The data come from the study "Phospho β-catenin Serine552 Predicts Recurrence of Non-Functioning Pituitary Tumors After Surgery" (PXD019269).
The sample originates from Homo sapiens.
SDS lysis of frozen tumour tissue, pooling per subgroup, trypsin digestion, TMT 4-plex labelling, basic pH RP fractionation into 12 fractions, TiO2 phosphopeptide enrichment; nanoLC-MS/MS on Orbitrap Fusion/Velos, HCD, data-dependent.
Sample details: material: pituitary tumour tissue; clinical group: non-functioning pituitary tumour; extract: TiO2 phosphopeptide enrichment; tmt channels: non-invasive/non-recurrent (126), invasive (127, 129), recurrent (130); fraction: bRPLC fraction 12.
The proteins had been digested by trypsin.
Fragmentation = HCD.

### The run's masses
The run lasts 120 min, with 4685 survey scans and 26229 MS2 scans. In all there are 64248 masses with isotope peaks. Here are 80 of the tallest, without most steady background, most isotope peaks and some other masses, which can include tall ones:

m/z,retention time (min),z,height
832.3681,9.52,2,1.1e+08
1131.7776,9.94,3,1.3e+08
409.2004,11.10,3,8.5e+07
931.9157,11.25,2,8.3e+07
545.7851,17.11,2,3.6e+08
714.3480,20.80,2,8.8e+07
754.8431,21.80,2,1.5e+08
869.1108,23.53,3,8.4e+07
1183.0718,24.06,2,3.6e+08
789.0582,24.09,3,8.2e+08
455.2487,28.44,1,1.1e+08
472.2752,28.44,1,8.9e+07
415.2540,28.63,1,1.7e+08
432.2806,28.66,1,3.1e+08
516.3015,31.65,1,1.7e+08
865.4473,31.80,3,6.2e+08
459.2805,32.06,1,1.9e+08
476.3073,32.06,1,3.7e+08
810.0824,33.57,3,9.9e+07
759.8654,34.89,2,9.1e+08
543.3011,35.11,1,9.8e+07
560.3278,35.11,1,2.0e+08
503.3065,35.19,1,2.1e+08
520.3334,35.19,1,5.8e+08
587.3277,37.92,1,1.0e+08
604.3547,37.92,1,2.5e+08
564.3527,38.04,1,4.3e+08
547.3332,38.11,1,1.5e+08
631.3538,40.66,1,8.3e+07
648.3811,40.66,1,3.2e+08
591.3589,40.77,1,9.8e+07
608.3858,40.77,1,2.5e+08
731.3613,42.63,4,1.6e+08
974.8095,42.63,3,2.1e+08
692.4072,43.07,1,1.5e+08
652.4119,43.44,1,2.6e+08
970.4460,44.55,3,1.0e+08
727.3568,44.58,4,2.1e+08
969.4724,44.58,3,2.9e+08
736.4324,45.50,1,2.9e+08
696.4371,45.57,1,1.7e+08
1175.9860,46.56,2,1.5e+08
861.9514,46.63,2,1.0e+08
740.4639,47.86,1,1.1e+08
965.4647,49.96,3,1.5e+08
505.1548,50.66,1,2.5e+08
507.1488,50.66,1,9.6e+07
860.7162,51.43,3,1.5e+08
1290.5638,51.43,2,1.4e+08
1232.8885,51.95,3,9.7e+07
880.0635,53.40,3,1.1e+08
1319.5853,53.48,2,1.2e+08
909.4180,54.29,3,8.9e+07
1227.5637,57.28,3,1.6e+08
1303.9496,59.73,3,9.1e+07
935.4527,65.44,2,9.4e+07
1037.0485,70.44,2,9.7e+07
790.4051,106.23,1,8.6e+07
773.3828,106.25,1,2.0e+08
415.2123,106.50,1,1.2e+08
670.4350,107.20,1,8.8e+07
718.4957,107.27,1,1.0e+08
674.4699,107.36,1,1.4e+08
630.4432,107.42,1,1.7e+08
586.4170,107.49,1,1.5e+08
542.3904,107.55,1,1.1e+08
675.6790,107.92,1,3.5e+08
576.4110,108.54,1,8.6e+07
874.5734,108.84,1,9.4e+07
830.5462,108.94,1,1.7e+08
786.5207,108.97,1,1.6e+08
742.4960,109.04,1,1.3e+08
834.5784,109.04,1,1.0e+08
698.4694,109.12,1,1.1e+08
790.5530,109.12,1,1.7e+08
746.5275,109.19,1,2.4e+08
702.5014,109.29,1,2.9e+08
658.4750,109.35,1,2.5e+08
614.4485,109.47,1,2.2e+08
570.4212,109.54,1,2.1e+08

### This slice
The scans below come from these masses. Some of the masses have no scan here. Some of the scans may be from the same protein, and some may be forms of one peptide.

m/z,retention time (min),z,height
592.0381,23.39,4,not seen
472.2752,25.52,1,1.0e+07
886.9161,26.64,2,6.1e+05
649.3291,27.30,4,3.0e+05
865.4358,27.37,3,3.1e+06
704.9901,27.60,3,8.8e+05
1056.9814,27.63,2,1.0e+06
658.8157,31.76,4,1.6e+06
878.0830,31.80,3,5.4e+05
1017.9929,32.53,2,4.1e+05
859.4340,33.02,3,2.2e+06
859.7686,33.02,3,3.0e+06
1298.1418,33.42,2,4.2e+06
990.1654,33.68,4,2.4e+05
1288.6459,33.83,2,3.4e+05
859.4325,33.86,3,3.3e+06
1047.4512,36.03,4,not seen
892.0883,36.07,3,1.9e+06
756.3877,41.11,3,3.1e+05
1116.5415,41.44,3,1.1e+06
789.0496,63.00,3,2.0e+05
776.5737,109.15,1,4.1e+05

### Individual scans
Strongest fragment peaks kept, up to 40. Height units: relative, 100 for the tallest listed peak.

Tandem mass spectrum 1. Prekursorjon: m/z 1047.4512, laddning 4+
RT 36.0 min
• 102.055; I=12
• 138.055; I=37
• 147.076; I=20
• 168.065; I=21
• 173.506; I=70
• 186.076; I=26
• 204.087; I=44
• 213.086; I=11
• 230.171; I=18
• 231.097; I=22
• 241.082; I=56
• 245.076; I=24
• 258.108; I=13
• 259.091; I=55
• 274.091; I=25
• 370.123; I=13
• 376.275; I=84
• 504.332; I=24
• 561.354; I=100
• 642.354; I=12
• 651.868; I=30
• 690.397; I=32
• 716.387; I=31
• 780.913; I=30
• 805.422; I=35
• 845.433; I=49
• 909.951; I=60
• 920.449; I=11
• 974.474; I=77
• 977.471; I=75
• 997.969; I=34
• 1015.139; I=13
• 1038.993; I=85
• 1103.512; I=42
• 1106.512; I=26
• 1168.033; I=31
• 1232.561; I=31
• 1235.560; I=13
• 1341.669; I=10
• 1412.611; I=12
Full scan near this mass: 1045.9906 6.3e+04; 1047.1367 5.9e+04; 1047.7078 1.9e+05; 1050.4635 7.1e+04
Leading candidate: (tmt)-NLK(tmt)TEEEEEEEEEEEEDDEEEEGDDEGQK(tmt) - 0.99
From: Apoptotic chromatin condensation inducer in the nucleus (ACIN1, Q9UKV3)
Peaks accounted for: 376.275 y1, 504.332 y2, 561.354 y3, 690.397 y4, 805.422 y5, 920.449 y6, 977.471 y7, 1106.512 y8, 1235.560 y9, 651.868 b7²⁺, 716.387 b8²⁺, 780.913 b9²⁺, 845.433 b10²⁺, 909.951 b11²⁺, 974.474 b12²⁺, 1038.993 b13²⁺, 1103.512 b14²⁺, 1168.033 b15²⁺, 1232.561 b16²⁺, 213.086 int. TE-H2O, 231.097 int. TE, 241.082 int. EE-H2O, 245.076 int. ED, 259.091 int. EE, 102.055 Imm-E, 230.171 tag ion

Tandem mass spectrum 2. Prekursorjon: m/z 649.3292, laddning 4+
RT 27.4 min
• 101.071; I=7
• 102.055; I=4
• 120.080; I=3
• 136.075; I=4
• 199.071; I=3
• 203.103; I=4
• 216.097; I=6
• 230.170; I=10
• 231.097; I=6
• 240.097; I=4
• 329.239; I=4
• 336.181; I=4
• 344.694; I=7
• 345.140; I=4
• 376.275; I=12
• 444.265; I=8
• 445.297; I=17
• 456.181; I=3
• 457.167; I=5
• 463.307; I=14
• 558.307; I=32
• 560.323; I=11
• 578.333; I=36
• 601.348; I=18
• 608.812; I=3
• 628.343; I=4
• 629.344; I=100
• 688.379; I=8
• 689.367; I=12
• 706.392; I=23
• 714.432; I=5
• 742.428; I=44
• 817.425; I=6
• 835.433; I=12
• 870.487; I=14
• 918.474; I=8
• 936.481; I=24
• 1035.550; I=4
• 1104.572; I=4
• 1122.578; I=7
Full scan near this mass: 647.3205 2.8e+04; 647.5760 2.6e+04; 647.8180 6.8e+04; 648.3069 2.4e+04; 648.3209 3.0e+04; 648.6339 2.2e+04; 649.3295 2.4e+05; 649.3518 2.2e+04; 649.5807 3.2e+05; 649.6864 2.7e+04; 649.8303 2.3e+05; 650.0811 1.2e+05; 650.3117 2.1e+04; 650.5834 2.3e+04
Leading candidate: (tmt)-VDNALQSGNSQESVTEQDSK(tmt) - 0.99
From: Immunoglobulin kappa constant (IGKC, P01834) (or a close relative)
Peaks accounted for: 376.275 y1, 463.307 y2, 578.333 y3, 706.392 y4, 835.433 y5, 936.481 y6, 1035.550 y7, 1122.578 y8, 329.239 b1, 444.265 b2, 558.307 b3, 629.344 b4, 742.428 b5, 870.487 b6, 445.297 y2-H2O, 560.323 y3-H2O, 688.379 y4-H2O, 689.367 y4-NH3, 344.694 y4-H2O²⁺, 817.425 y5-H2O, 918.474 y6-H2O, 1104.572 y8-H2O, 601.348 a4, 714.432 a5, 203.103 int. TE-CO, 216.097 int. QS, 231.097 int. TE, 345.140 int. SQE, 101.071 Imm-Q, 102.055 Imm-E, 230.170 tag ion

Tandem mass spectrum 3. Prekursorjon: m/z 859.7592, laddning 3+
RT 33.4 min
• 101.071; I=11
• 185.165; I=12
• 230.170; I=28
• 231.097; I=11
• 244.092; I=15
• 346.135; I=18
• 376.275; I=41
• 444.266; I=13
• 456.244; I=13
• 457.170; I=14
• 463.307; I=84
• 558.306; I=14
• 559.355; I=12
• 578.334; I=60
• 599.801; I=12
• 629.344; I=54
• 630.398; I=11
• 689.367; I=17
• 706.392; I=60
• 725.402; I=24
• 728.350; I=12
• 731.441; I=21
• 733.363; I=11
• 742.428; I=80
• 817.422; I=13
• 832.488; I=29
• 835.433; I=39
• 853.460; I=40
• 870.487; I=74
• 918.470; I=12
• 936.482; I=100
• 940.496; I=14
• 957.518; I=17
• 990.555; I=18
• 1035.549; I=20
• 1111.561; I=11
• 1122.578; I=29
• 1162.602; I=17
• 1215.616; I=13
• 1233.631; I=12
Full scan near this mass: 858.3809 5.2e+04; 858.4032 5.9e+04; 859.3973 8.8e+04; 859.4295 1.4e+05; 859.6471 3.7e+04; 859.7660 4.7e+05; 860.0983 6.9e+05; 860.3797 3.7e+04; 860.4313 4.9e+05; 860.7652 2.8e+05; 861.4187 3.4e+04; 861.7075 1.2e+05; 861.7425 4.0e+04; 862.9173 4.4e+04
Relative to scan 2, this peptide measures about 17.03 Da lighter. The peaks in common include that scan's y1, y2, y3, y4, y5, y6, y7 and y8.
Leading candidate: (tmt)-VDNALQSGN(-nh3)SQESVTEQDSK(tmt) - 0.60; or (tmt)-VDNALQSGNSQ(-nh3)ESVTEQDSK(tmt) - 0.05
The site of the modification is ambiguous.
From: Immunoglobulin kappa constant (IGKC, P01834) (or a close relative), if the peptide is right
Fragments explained for the first candidate: 376.275 y1, 463.307 y2, 578.334 y3, 706.392 y4, 835.433 y5, 936.482 y6, 1035.549 y7, 1122.578 y8, 444.266 b2, 558.306 b3, 629.344 b4, 742.428 b5, 870.487 b6, 957.518 b7, 1111.561 b9, 689.367 y4-NH3, 817.422 y5-H2O, 918.470 y6-H2O, 725.402 b5-NH3, 853.460 b6-NH3, 940.496 b7-NH3, 231.097 int. TE, 244.092 int. QD, 101.071 Imm-Q, 230.170 tag ion

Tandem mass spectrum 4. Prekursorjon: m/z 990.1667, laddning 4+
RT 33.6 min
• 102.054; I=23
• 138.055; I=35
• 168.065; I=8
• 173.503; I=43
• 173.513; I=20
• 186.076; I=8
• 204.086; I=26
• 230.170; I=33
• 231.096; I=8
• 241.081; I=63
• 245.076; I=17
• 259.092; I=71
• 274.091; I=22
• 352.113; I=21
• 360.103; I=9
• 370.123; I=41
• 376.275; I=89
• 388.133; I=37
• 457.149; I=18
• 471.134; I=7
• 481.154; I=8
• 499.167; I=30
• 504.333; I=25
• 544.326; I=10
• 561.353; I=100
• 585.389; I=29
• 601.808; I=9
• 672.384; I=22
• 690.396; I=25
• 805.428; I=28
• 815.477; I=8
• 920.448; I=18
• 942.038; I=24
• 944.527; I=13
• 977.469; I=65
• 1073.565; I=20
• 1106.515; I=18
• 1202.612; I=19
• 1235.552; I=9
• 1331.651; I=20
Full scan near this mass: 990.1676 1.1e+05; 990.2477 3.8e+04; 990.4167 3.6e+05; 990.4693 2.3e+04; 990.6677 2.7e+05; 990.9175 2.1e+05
Against scan 1, this peptide measures about 229.14 Da lighter. Shared peaks include scan 1's y2, y3, y4, y5, y6, y7, y8 and y9. Moved by the same mass, divided by the ion's charge: that scan's b8²⁺ to 601.808.
Leading candidate: NLK(tmt)TEEEEEEEEEEEEDDEEEEGDDEGQK(tmt) - 0.99
From: Apoptotic chromatin condensation inducer in the nucleus (ACIN1, Q9UKV3)
Peaks accounted for: 376.275 y1, 504.333 y2, 561.353 y3, 690.396 y4, 805.428 y5, 920.448 y6, 977.469 y7, 1106.515 y8, 1235.552 y9, 585.389 b3, 815.477 b5, 944.527 b6, 1073.565 b7, 1202.612 b8, 601.808 b8²⁺, 1331.651 b9, 544.326 y3-NH3, 672.384 y4-H2O, 231.096 int. TE, 241.081 int. EE-H2O, 245.076 int. ED, 259.092 int. EE, 360.103 int. EDD, 370.123 int. EEE-H2O, 388.133 int. EEE, 102.054 Imm-E, 230.170 tag ion

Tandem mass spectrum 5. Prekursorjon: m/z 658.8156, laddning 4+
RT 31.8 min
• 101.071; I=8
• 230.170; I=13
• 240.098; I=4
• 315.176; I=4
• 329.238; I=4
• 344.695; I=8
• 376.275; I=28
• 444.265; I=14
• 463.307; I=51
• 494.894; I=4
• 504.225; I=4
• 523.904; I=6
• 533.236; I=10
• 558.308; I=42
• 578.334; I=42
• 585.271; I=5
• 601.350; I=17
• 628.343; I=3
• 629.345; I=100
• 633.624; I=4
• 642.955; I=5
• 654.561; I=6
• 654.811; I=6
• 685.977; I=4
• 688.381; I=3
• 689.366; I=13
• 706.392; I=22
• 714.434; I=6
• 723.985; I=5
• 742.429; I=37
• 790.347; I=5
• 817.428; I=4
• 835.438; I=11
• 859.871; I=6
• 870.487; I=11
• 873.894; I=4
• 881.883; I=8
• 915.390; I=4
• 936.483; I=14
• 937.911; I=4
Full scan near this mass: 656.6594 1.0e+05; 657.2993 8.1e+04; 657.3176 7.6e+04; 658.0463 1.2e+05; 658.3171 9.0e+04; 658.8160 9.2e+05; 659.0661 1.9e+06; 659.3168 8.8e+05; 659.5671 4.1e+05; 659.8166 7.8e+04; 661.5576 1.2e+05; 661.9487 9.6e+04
Against scan 2, the neutral mass is about 37.95 Da heavier. Shared peaks include scan 2's b5, b6, y1, y2, y3, y4, y5 and y6.
Leading candidate: (tmt)-VDNALQSGNSQESVTEQDSK(tmt) with a calcium ion in place of two protons (+37.947 Da); the site is not settled - 0.90
From: Immunoglobulin kappa constant (IGKC, P01834) (or a close relative)
Peaks accounted for: 376.275 y1, 463.307 y2, 578.334 y3, 706.392 y4, 835.438 y5, 936.483 y6, 881.883 y14²⁺, 329.238 b1, 444.265 b2, 558.308 b3, 629.345 b4, 742.429 b5, 870.487 b6, 688.381 y4-H2O, 689.366 y4-NH3, 344.695 y4-H2O²⁺, 817.428 y5-H2O, 601.350 a4, 714.434 a5, 654.561 parent-NH3⁴⁺, 101.071 Imm-Q, 230.170 tag ion, 654.811 parent-NH3⁴⁺+i

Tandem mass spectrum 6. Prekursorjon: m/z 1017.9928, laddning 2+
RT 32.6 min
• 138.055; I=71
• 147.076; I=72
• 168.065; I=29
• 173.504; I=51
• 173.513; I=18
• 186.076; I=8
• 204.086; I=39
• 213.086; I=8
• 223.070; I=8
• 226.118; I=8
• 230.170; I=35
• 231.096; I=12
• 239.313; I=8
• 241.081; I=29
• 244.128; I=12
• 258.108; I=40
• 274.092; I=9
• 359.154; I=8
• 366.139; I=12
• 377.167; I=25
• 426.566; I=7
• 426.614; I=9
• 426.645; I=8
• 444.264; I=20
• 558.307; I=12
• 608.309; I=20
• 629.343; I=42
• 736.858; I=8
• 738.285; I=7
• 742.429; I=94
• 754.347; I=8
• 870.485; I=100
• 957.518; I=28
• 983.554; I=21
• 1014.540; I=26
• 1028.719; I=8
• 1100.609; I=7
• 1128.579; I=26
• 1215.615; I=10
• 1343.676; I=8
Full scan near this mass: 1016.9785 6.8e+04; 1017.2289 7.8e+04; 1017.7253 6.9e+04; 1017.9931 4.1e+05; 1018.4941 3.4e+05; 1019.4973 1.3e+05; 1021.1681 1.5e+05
Against scan 2, this peptide measures about 559.32 Da lighter. Recurring here: that scan's b2, b3, b4, b5 and b6. Moved by the same mass: that scan's y4 to 147.076 (y1 here), y6 to 377.167 (y3 here).
Leading candidate: (tmt)-VDNALQSGNSQESVTEQ - 0.99
From: Immunoglobulin kappa constant (IGKC, P01834) (or a close relative)
Peaks accounted for: 147.076 y1, 377.167 y3, 444.264 b2, 558.307 b3, 629.343 b4, 742.429 b5, 870.485 b6, 957.518 b7, 1014.540 b8, 1128.579 b9, 1215.615 b10, 1343.676 b11, 258.108 y2-H2O, 359.154 y3-H2O, 213.086 int. TE-H2O, 231.096 int. TE, 230.170 tag ion

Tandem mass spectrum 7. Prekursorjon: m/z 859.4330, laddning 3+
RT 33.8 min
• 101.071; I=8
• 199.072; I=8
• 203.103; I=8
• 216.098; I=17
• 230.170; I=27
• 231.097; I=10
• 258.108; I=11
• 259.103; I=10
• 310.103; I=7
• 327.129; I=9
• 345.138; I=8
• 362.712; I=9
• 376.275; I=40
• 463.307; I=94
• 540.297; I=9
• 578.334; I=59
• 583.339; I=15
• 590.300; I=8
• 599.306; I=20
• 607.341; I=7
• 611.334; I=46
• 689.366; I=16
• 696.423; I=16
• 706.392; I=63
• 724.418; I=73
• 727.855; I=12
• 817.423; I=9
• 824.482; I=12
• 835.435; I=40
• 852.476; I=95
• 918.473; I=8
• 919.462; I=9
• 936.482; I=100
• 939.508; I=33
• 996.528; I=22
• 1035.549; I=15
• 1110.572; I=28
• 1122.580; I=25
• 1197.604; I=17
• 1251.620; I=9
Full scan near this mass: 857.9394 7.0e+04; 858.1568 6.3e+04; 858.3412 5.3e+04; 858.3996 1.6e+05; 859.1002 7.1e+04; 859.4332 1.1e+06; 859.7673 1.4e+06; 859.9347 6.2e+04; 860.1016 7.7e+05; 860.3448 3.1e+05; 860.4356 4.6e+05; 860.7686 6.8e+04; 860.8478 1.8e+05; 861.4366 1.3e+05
Compared with scan 2, the neutral mass is about 18.01 Da lighter. Shared peaks include that scan's y1, y2, y3, y4, y5, y6, y7 and y8. Shifted by that mass: scan 2's b3 to 540.297, b4 to 611.334, b5 to 724.418, b6 to 852.476.
Leading candidate: (tmt)-VD(-h2o)NALQSGNSQESVTEQDSK(tmt) - 0.85
From: Immunoglobulin kappa constant (IGKC, P01834) (or a close relative)
Peaks accounted for: 376.275 y1, 463.307 y2, 578.334 y3, 706.392 y4, 835.435 y5, 936.482 y6, 1035.549 y7, 1122.580 y8, 1251.620 y9, 540.297 b3, 611.334 b4, 724.418 b5, 852.476 b6, 939.508 b7, 996.528 b8, 1110.572 b9, 1197.604 b10, 689.366 y4-NH3, 817.423 y5-H2O, 918.473 y6-H2O, 919.462 y6-NH3, 583.339 a4, 696.423 a5, 824.482 a6, 203.103 int. TE-CO, 216.098 int. QS, 231.097 int. TE, 258.108 int. QE, 259.103 int. SGN, 327.129 int. SQE-H2O, 345.138 int. SQE, 101.071 Imm-Q, 230.170 tag ion

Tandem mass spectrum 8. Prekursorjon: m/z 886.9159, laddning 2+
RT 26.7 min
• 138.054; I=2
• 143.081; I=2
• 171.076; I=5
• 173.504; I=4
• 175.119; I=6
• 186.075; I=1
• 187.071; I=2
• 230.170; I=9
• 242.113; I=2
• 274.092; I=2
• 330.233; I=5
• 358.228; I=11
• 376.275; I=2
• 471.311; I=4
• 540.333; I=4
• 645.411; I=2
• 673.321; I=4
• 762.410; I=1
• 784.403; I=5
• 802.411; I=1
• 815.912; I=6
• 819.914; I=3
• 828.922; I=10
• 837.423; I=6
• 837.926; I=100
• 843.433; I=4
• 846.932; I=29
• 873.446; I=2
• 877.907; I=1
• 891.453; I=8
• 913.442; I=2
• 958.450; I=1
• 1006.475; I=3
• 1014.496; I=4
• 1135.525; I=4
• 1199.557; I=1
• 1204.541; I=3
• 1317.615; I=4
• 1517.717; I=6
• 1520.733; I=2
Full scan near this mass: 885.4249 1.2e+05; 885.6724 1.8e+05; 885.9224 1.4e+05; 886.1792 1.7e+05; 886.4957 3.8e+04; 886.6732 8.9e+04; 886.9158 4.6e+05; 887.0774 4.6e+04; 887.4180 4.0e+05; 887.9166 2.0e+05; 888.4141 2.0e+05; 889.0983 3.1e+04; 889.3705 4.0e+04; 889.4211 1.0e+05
Leading candidate: (tmt)-QLS(ph)EDETTTQGVR - 0.99
From: NHS-like protein 2 (NHSL2, Q5HYW2)
Peaks accounted for: 175.119 y1, 762.410 y7, 891.453 y8, 1006.475 y9, 1135.525 y10, 358.228 b1, 471.311 b2, 873.446 y8-H2O, 1204.541 y11-H3PO4, 1317.615 y12-H3PO4, 540.333 b3-H3PO4, 784.403 b5-H3PO4, 913.442 b6-H3PO4, 1014.496 b7-H3PO4, 330.233 a1, 837.926 parent-H3PO4²⁺, 877.907 parent-H2O²⁺, 230.170 tag ion

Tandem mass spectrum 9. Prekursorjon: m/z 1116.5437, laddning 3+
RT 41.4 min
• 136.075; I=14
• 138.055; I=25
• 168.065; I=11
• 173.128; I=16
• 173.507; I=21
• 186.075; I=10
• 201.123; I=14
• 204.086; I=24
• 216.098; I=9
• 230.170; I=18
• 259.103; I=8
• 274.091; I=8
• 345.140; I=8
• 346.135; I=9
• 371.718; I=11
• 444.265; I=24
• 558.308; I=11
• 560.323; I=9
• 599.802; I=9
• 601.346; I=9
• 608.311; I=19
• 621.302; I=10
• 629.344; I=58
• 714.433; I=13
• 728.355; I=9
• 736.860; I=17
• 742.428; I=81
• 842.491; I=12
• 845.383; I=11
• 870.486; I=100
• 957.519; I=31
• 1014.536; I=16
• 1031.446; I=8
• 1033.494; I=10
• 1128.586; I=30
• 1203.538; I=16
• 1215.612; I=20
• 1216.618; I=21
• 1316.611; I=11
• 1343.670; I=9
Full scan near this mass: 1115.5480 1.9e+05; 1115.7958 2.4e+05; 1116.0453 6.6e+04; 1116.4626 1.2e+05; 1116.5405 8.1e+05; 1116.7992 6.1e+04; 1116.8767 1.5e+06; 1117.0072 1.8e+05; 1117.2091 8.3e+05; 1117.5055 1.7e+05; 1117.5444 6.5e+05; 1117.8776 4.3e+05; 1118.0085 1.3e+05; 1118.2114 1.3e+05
Against scan 2, the neutral mass is about 753.32 Da heavier. The peaks in common include scan 2's b2, b3, b4, b5 and b6. Moved by the same mass: scan 2's y2 to 1216.618 (y9 here).
Leading candidate: (tmt)-VDNALQSGNSQESVTEQDSK(tmt)DSTYSLS - 0.90
From: Immunoglobulin kappa constant (IGKC, P01834) (or a close relative)
Peaks accounted for: 1216.618 y9, 444.265 b2, 558.308 b3, 629.344 b4, 742.428 b5, 870.486 b6, 957.519 b7, 1014.536 b8, 1128.586 b9, 1215.612 b10, 1343.670 b11, 201.123 y2-H2O, 601.346 a4, 714.433 a5, 842.491 a6, 216.098 int. QS, 259.103 int. SGN, 345.140 int. SQE, 346.135 int. SGNS, 560.323 int. DSK(tmt), 136.075 Imm-Y, 230.170 tag ion

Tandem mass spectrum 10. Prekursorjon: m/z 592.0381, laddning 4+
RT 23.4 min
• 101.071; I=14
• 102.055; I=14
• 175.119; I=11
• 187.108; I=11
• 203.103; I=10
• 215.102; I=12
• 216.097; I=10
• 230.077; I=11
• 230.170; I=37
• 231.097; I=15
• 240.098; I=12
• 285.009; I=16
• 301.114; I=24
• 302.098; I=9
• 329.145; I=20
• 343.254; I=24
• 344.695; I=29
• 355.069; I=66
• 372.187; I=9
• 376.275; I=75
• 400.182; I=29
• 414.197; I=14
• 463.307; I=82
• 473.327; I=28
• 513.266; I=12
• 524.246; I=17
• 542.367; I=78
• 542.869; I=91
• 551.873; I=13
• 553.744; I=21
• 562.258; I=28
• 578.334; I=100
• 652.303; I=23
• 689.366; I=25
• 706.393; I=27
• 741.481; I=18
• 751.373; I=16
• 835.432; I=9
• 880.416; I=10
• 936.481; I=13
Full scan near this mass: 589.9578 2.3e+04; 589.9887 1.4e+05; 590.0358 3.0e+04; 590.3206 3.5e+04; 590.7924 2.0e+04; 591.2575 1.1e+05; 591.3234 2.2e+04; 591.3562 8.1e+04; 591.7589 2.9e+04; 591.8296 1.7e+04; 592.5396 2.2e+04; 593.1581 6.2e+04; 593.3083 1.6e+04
Compared with scan 2, the neutral mass is about 229.16 Da lighter. Recurring here: that scan's y1, y2, y3, y4, y5 and y6. Shifted by that mass: scan 2's b2 to 215.102, b3 to 329.145, b4 to 400.182, b5 to 513.266.
Leading candidate: VDNALQSGNSQESVTEQDSK(tmt) - 0.99
From: Immunoglobulin kappa constant (IGKC, P01834) (or a close relative)
Peaks accounted for: 376.275 y1, 463.307 y2, 578.334 y3, 706.393 y4, 835.432 y5, 936.481 y6, 215.102 b2, 329.145 b3, 400.182 b4, 513.266 b5, 689.366 y4-NH3, 344.695 y4-H2O²⁺, 187.108 a2, 372.187 a4, 203.103 int. TE-CO, 216.097 int. QS, 230.077 int. DN, 231.097 int. TE, 301.114 int. DNA, 414.197 int. DNAL, 101.071 Imm-Q, 102.055 Imm-E, 230.170 tag ion

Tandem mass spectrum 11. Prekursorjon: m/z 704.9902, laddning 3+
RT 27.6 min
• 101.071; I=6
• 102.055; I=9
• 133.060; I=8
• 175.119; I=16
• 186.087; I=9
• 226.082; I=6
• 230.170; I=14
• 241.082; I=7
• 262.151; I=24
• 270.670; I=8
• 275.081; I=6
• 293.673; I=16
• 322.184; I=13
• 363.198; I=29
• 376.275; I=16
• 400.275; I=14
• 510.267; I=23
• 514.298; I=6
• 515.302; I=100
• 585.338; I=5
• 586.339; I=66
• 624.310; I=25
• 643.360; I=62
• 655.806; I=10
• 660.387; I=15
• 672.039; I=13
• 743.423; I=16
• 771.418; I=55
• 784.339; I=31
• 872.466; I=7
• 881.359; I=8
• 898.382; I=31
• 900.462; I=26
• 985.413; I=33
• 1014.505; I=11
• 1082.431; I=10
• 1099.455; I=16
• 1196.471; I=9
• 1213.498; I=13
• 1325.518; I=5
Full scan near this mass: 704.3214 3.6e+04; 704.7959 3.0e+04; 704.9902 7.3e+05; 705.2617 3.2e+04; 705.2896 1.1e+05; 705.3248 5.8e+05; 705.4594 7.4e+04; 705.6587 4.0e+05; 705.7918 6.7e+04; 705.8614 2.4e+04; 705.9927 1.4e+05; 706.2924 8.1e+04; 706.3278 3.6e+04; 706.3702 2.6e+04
Leading candidate: (tmt)-GLDAGQENNSNC(cam)NFTSR - 0.99
From: Zinc finger and BTB domain-containing protein 44 (ZBTB44, Q8NCP5)
Peaks accounted for: 175.119 y1, 262.151 y2, 363.198 y3, 510.267 y4, 624.310 y5, 784.339 y6, 898.382 y7, 985.413 y8, 1099.455 y9, 1213.498 y10, 400.275 b2, 515.302 b3, 586.339 b4, 643.360 b5, 771.418 b6, 900.462 b7, 1014.505 b8, 881.359 y7-NH3, 1082.431 y9-NH3, 1196.471 y10-NH3, 1325.518 y11-NH3, 743.423 a6, 872.466 a7, 186.087 int. GQ, 275.081 int. NC(cam), 101.071 Imm-Q, 102.055 Imm-E, 230.170 tag ion

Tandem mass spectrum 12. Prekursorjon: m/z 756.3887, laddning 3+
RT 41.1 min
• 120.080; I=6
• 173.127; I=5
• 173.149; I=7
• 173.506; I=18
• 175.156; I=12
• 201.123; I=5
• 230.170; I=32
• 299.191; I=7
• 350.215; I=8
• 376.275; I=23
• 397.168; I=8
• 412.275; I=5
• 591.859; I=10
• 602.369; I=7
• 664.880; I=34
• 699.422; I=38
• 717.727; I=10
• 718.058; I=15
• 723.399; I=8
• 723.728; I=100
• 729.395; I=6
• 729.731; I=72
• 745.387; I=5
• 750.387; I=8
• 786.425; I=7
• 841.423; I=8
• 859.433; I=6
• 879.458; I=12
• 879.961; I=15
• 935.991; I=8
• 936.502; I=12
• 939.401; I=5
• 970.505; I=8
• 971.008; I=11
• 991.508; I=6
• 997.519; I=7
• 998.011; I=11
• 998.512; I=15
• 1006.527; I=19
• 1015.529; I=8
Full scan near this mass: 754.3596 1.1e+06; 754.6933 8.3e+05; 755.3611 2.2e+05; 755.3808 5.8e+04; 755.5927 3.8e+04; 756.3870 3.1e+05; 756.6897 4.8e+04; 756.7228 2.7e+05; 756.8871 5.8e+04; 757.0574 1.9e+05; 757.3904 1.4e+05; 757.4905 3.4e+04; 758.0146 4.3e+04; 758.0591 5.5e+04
Leading candidate: (tmt)-S(ph)LGEQDQMTLRPPEK(tmt) - 0.99
From: Nestin (NES, P48681)
Peaks accounted for: 376.275 y1, 602.369 y3, 699.422 y4, 350.215 y4²⁺, 664.880 y9²⁺, 786.425 y11²⁺, 879.458 y13²⁺, 935.991 y14²⁺, 397.168 b1, 939.401 b6, 412.275 b2-H3PO4, 841.423 b6-H3PO4, 723.728 parent-H3PO4³⁺, 750.387 parent-H2O³⁺, 230.170 tag ion, 879.961 y13²⁺+i

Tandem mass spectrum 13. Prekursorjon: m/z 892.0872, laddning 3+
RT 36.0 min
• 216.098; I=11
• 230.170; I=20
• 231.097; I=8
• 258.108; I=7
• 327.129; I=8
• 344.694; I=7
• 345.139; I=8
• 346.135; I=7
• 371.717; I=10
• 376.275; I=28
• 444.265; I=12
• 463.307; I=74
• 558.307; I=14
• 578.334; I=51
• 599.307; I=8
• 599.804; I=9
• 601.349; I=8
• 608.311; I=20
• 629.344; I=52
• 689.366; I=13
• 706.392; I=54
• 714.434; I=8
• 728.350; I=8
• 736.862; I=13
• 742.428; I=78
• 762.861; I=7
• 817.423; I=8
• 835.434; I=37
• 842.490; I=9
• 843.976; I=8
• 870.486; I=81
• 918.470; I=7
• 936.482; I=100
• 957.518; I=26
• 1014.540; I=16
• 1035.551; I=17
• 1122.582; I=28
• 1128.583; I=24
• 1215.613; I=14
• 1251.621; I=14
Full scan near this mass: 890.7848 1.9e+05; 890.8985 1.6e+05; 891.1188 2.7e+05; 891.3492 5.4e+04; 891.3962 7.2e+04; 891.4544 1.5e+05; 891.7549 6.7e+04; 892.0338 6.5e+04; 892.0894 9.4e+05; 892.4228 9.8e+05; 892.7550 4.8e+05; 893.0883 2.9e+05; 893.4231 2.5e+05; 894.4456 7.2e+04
Compared with scan 2, this peptide measures about 79.95 Da heavier. The peaks in common include that scan's y1, y2, y3, y4, y5, y6, y7 and y8.
Leading candidate: (tmt)-VDNALQSGNS(ph)QESVTEQDSK(tmt) - 0.70; or (tmt)-VDNALQSGNSQES(ph)VTEQDSK(tmt) - 0.25
The site of the modification is ambiguous.
From: Immunoglobulin kappa constant (IGKC, P01834) (or a close relative)
Fragments explained for the first candidate: 376.275 y1, 463.307 y2, 578.334 y3, 706.392 y4, 835.434 y5, 936.482 y6, 1035.551 y7, 1122.582 y8, 1251.621 y9, 444.265 b2, 558.307 b3, 629.344 b4, 742.428 b5, 870.486 b6, 957.518 b7, 1014.540 b8, 1128.583 b9, 689.366 y4-NH3, 344.694 y4-H2O²⁺, 817.423 y5-H2O, 918.470 y6-H2O, 601.349 a4, 714.434 a5, 842.490 a6, 216.098 int. QS, 231.097 int. TE, 258.108 int. QE, 327.129 int. QES-H2O, 345.139 int. QES, 230.170 tag ion

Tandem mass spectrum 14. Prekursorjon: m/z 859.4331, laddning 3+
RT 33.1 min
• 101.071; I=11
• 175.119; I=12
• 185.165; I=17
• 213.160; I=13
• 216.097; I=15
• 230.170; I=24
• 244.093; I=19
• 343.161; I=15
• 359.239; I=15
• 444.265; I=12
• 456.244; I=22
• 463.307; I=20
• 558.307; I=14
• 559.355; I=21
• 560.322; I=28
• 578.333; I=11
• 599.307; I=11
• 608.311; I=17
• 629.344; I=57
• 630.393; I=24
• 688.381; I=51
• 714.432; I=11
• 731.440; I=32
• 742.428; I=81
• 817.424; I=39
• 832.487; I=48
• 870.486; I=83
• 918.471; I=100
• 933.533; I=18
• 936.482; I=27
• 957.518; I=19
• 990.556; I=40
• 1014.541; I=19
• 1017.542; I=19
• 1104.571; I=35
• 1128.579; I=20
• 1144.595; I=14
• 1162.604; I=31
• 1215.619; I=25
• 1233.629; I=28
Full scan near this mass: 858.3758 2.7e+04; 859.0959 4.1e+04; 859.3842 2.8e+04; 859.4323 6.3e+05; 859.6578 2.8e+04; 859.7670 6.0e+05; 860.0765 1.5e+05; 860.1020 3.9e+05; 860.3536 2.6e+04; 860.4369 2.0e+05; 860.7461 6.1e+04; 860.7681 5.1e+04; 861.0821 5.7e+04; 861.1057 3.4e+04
Leading candidate: unidentified

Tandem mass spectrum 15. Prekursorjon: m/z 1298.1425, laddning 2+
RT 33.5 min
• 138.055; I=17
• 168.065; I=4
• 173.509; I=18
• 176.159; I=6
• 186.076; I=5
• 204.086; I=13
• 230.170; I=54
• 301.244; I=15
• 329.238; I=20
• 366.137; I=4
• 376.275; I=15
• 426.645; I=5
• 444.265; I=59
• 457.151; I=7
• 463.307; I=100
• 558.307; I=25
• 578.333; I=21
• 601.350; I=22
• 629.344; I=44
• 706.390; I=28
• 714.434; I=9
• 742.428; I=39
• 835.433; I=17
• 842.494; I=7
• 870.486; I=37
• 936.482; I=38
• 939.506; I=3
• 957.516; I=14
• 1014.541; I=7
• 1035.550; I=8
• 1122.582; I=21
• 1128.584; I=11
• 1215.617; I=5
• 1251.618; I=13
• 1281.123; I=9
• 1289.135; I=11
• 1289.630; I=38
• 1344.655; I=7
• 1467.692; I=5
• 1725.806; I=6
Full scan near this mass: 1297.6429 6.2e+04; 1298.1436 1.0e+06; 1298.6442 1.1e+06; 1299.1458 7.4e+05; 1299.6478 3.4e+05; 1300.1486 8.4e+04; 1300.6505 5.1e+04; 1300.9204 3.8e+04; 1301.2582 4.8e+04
Against scan 2, the neutral mass is about 0.98 Da heavier. The peaks in common include that scan's y1, y2, y3, y4, y5, y6, y7 and y8.
Leading candidate: (tmt)-VDNALQSGNSQ(deam)ESVTEQDSK(tmt) - 0.99
From: Immunoglobulin kappa constant (IGKC, P01834) (or a close relative)
Peaks accounted for: 376.275 y1, 463.307 y2, 578.333 y3, 706.390 y4, 835.433 y5, 936.482 y6, 1035.550 y7, 1122.582 y8, 1251.618 y9, 1467.692 y11, 1725.806 y14, 329.238 b1, 444.265 b2, 558.307 b3, 629.344 b4, 742.428 b5, 870.486 b6, 957.516 b7, 1014.541 b8, 1128.584 b9, 1215.617 b10, 1344.655 b11, 939.506 b7-H2O, 301.244 a1, 601.350 a4, 714.434 a5, 842.494 a6, 1289.135 parent-H2O²⁺, 1289.630 parent-NH3²⁺, 230.170 tag ion

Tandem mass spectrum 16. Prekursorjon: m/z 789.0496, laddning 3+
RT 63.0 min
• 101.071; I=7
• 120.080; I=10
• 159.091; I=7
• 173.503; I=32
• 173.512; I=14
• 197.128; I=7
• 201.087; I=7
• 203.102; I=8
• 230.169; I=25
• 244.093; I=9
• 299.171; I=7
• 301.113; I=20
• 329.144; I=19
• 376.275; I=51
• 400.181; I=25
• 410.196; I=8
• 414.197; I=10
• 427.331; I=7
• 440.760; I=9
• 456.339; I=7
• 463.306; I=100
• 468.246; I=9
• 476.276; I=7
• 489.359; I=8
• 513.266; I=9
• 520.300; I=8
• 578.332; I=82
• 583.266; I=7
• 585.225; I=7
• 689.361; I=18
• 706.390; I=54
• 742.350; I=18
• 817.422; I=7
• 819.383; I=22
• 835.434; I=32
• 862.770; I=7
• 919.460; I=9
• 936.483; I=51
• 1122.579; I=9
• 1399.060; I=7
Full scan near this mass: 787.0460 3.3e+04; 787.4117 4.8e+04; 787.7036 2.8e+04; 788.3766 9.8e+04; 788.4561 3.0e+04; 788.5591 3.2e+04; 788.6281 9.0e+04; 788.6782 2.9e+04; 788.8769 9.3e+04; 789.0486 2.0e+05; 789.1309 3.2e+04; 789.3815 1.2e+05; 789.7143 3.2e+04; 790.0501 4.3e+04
Same neutral mass as scan 10, at another charge, but 40 min later. The peaks in common include that scan's b4, b5, y1, y2, y3, y4, y5 and y6.
Leading candidate: VDNALQSGNSQESVTEQDSK(tmt) - 0.99
From: Immunoglobulin kappa constant (IGKC, P01834) (or a close relative)
Peaks accounted for: 376.275 y1, 463.306 y2, 578.332 y3, 706.390 y4, 835.434 y5, 936.483 y6, 1122.579 y8, 329.144 b3, 400.181 b4, 513.266 b5, 689.361 y4-NH3, 817.422 y5-H2O, 919.460 y6-NH3, 244.093 int. QD, 299.171 int. NAL, 301.113 int. DNA, 414.197 int. DNAL, 101.071 Imm-Q, 230.169 tag ion

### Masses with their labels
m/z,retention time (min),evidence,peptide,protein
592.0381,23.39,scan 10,VDNALQSGNSQESVTEQDSK(tmt),IGKC (or a close relative)
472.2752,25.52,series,"likely a PEG-type polymer or detergent, in a series with steps of C2H4O",-
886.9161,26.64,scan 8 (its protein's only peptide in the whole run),(tmt)-QLS(ph)EDETTTQGVR,NHSL2 (rests on one peptide)
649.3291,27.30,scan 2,(tmt)-VDNALQSGNSQESVTEQDSK(tmt),IGKC (or a close relative)
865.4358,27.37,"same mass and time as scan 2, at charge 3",(tmt)-VDNALQSGNSQESVTEQDSK(tmt),IGKC (or a close relative)
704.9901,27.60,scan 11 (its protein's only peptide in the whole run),(tmt)-GLDAGQENNSNC(cam)NFTSR,ZBTB44 (rests on one peptide)
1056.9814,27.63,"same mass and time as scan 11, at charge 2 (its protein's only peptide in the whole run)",(tmt)-GLDAGQENNSNC(cam)NFTSR,ZBTB44 (rests on one peptide)
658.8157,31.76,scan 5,(tmt)-VDNALQSGNSQESVTEQDSK(tmt) with a calcium ion in place of two protons (+37.947 Da) (unlocalised),IGKC (or a close relative)
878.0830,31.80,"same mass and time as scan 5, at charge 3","(tmt)-VDNALQSGNSQESVTEQDSK(tmt) plus a calcium ion in place of two protons (+37.947 Da), site not determined",IGKC (or a close relative)
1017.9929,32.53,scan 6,(tmt)-VDNALQSGNSQESVTEQ,IGKC (or a close relative)
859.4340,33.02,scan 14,unassigned,-
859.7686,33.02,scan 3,(tmt)-VDNALQSGN(-nh3)SQESVTEQDSK(tmt) (uncertain),"IGKC (or a close relative), if the peptide is right"
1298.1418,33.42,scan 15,(tmt)-VDNALQSGNSQ(deam)ESVTEQDSK(tmt),IGKC (or a close relative)
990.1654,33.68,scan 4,NLK(tmt)TEEEEEEEEEEEEDDEEEEGDDEGQK(tmt),ACIN1
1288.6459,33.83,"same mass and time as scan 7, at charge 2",(tmt)-VD(-h2o)NALQSGNSQESVTEQDSK(tmt),IGKC (or a close relative)
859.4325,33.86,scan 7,(tmt)-VD(-h2o)NALQSGNSQESVTEQDSK(tmt),IGKC (or a close relative)
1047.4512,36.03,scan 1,(tmt)-NLK(tmt)TEEEEEEEEEEEEDDEEEEGDDEGQK(tmt),ACIN1
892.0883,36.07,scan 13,(tmt)-VDNALQSGNS(ph)QESVTEQDSK(tmt) (site uncertain),IGKC (or a close relative)
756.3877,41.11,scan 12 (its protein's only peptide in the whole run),(tmt)-S(ph)LGEQDQMTLRPPEK(tmt),NES (rests on one peptide)
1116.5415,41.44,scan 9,(tmt)-VDNALQSGNSQESVTEQDSK(tmt)DSTYSLS,IGKC (or a close relative)
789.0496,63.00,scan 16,VDNALQSGNSQESVTEQDSK(tmt),IGKC (or a close relative)
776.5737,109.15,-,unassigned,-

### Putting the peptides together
- Scans 2, 5, 6, 7, 9, 10, 13, 15 and 16: 3 peptides of Immunoglobulin kappa constant (IGKC, P01834). These scans cover residues 43-69 of its 107 residues. Each could also come from a close relative. Scan 3 may belong here too.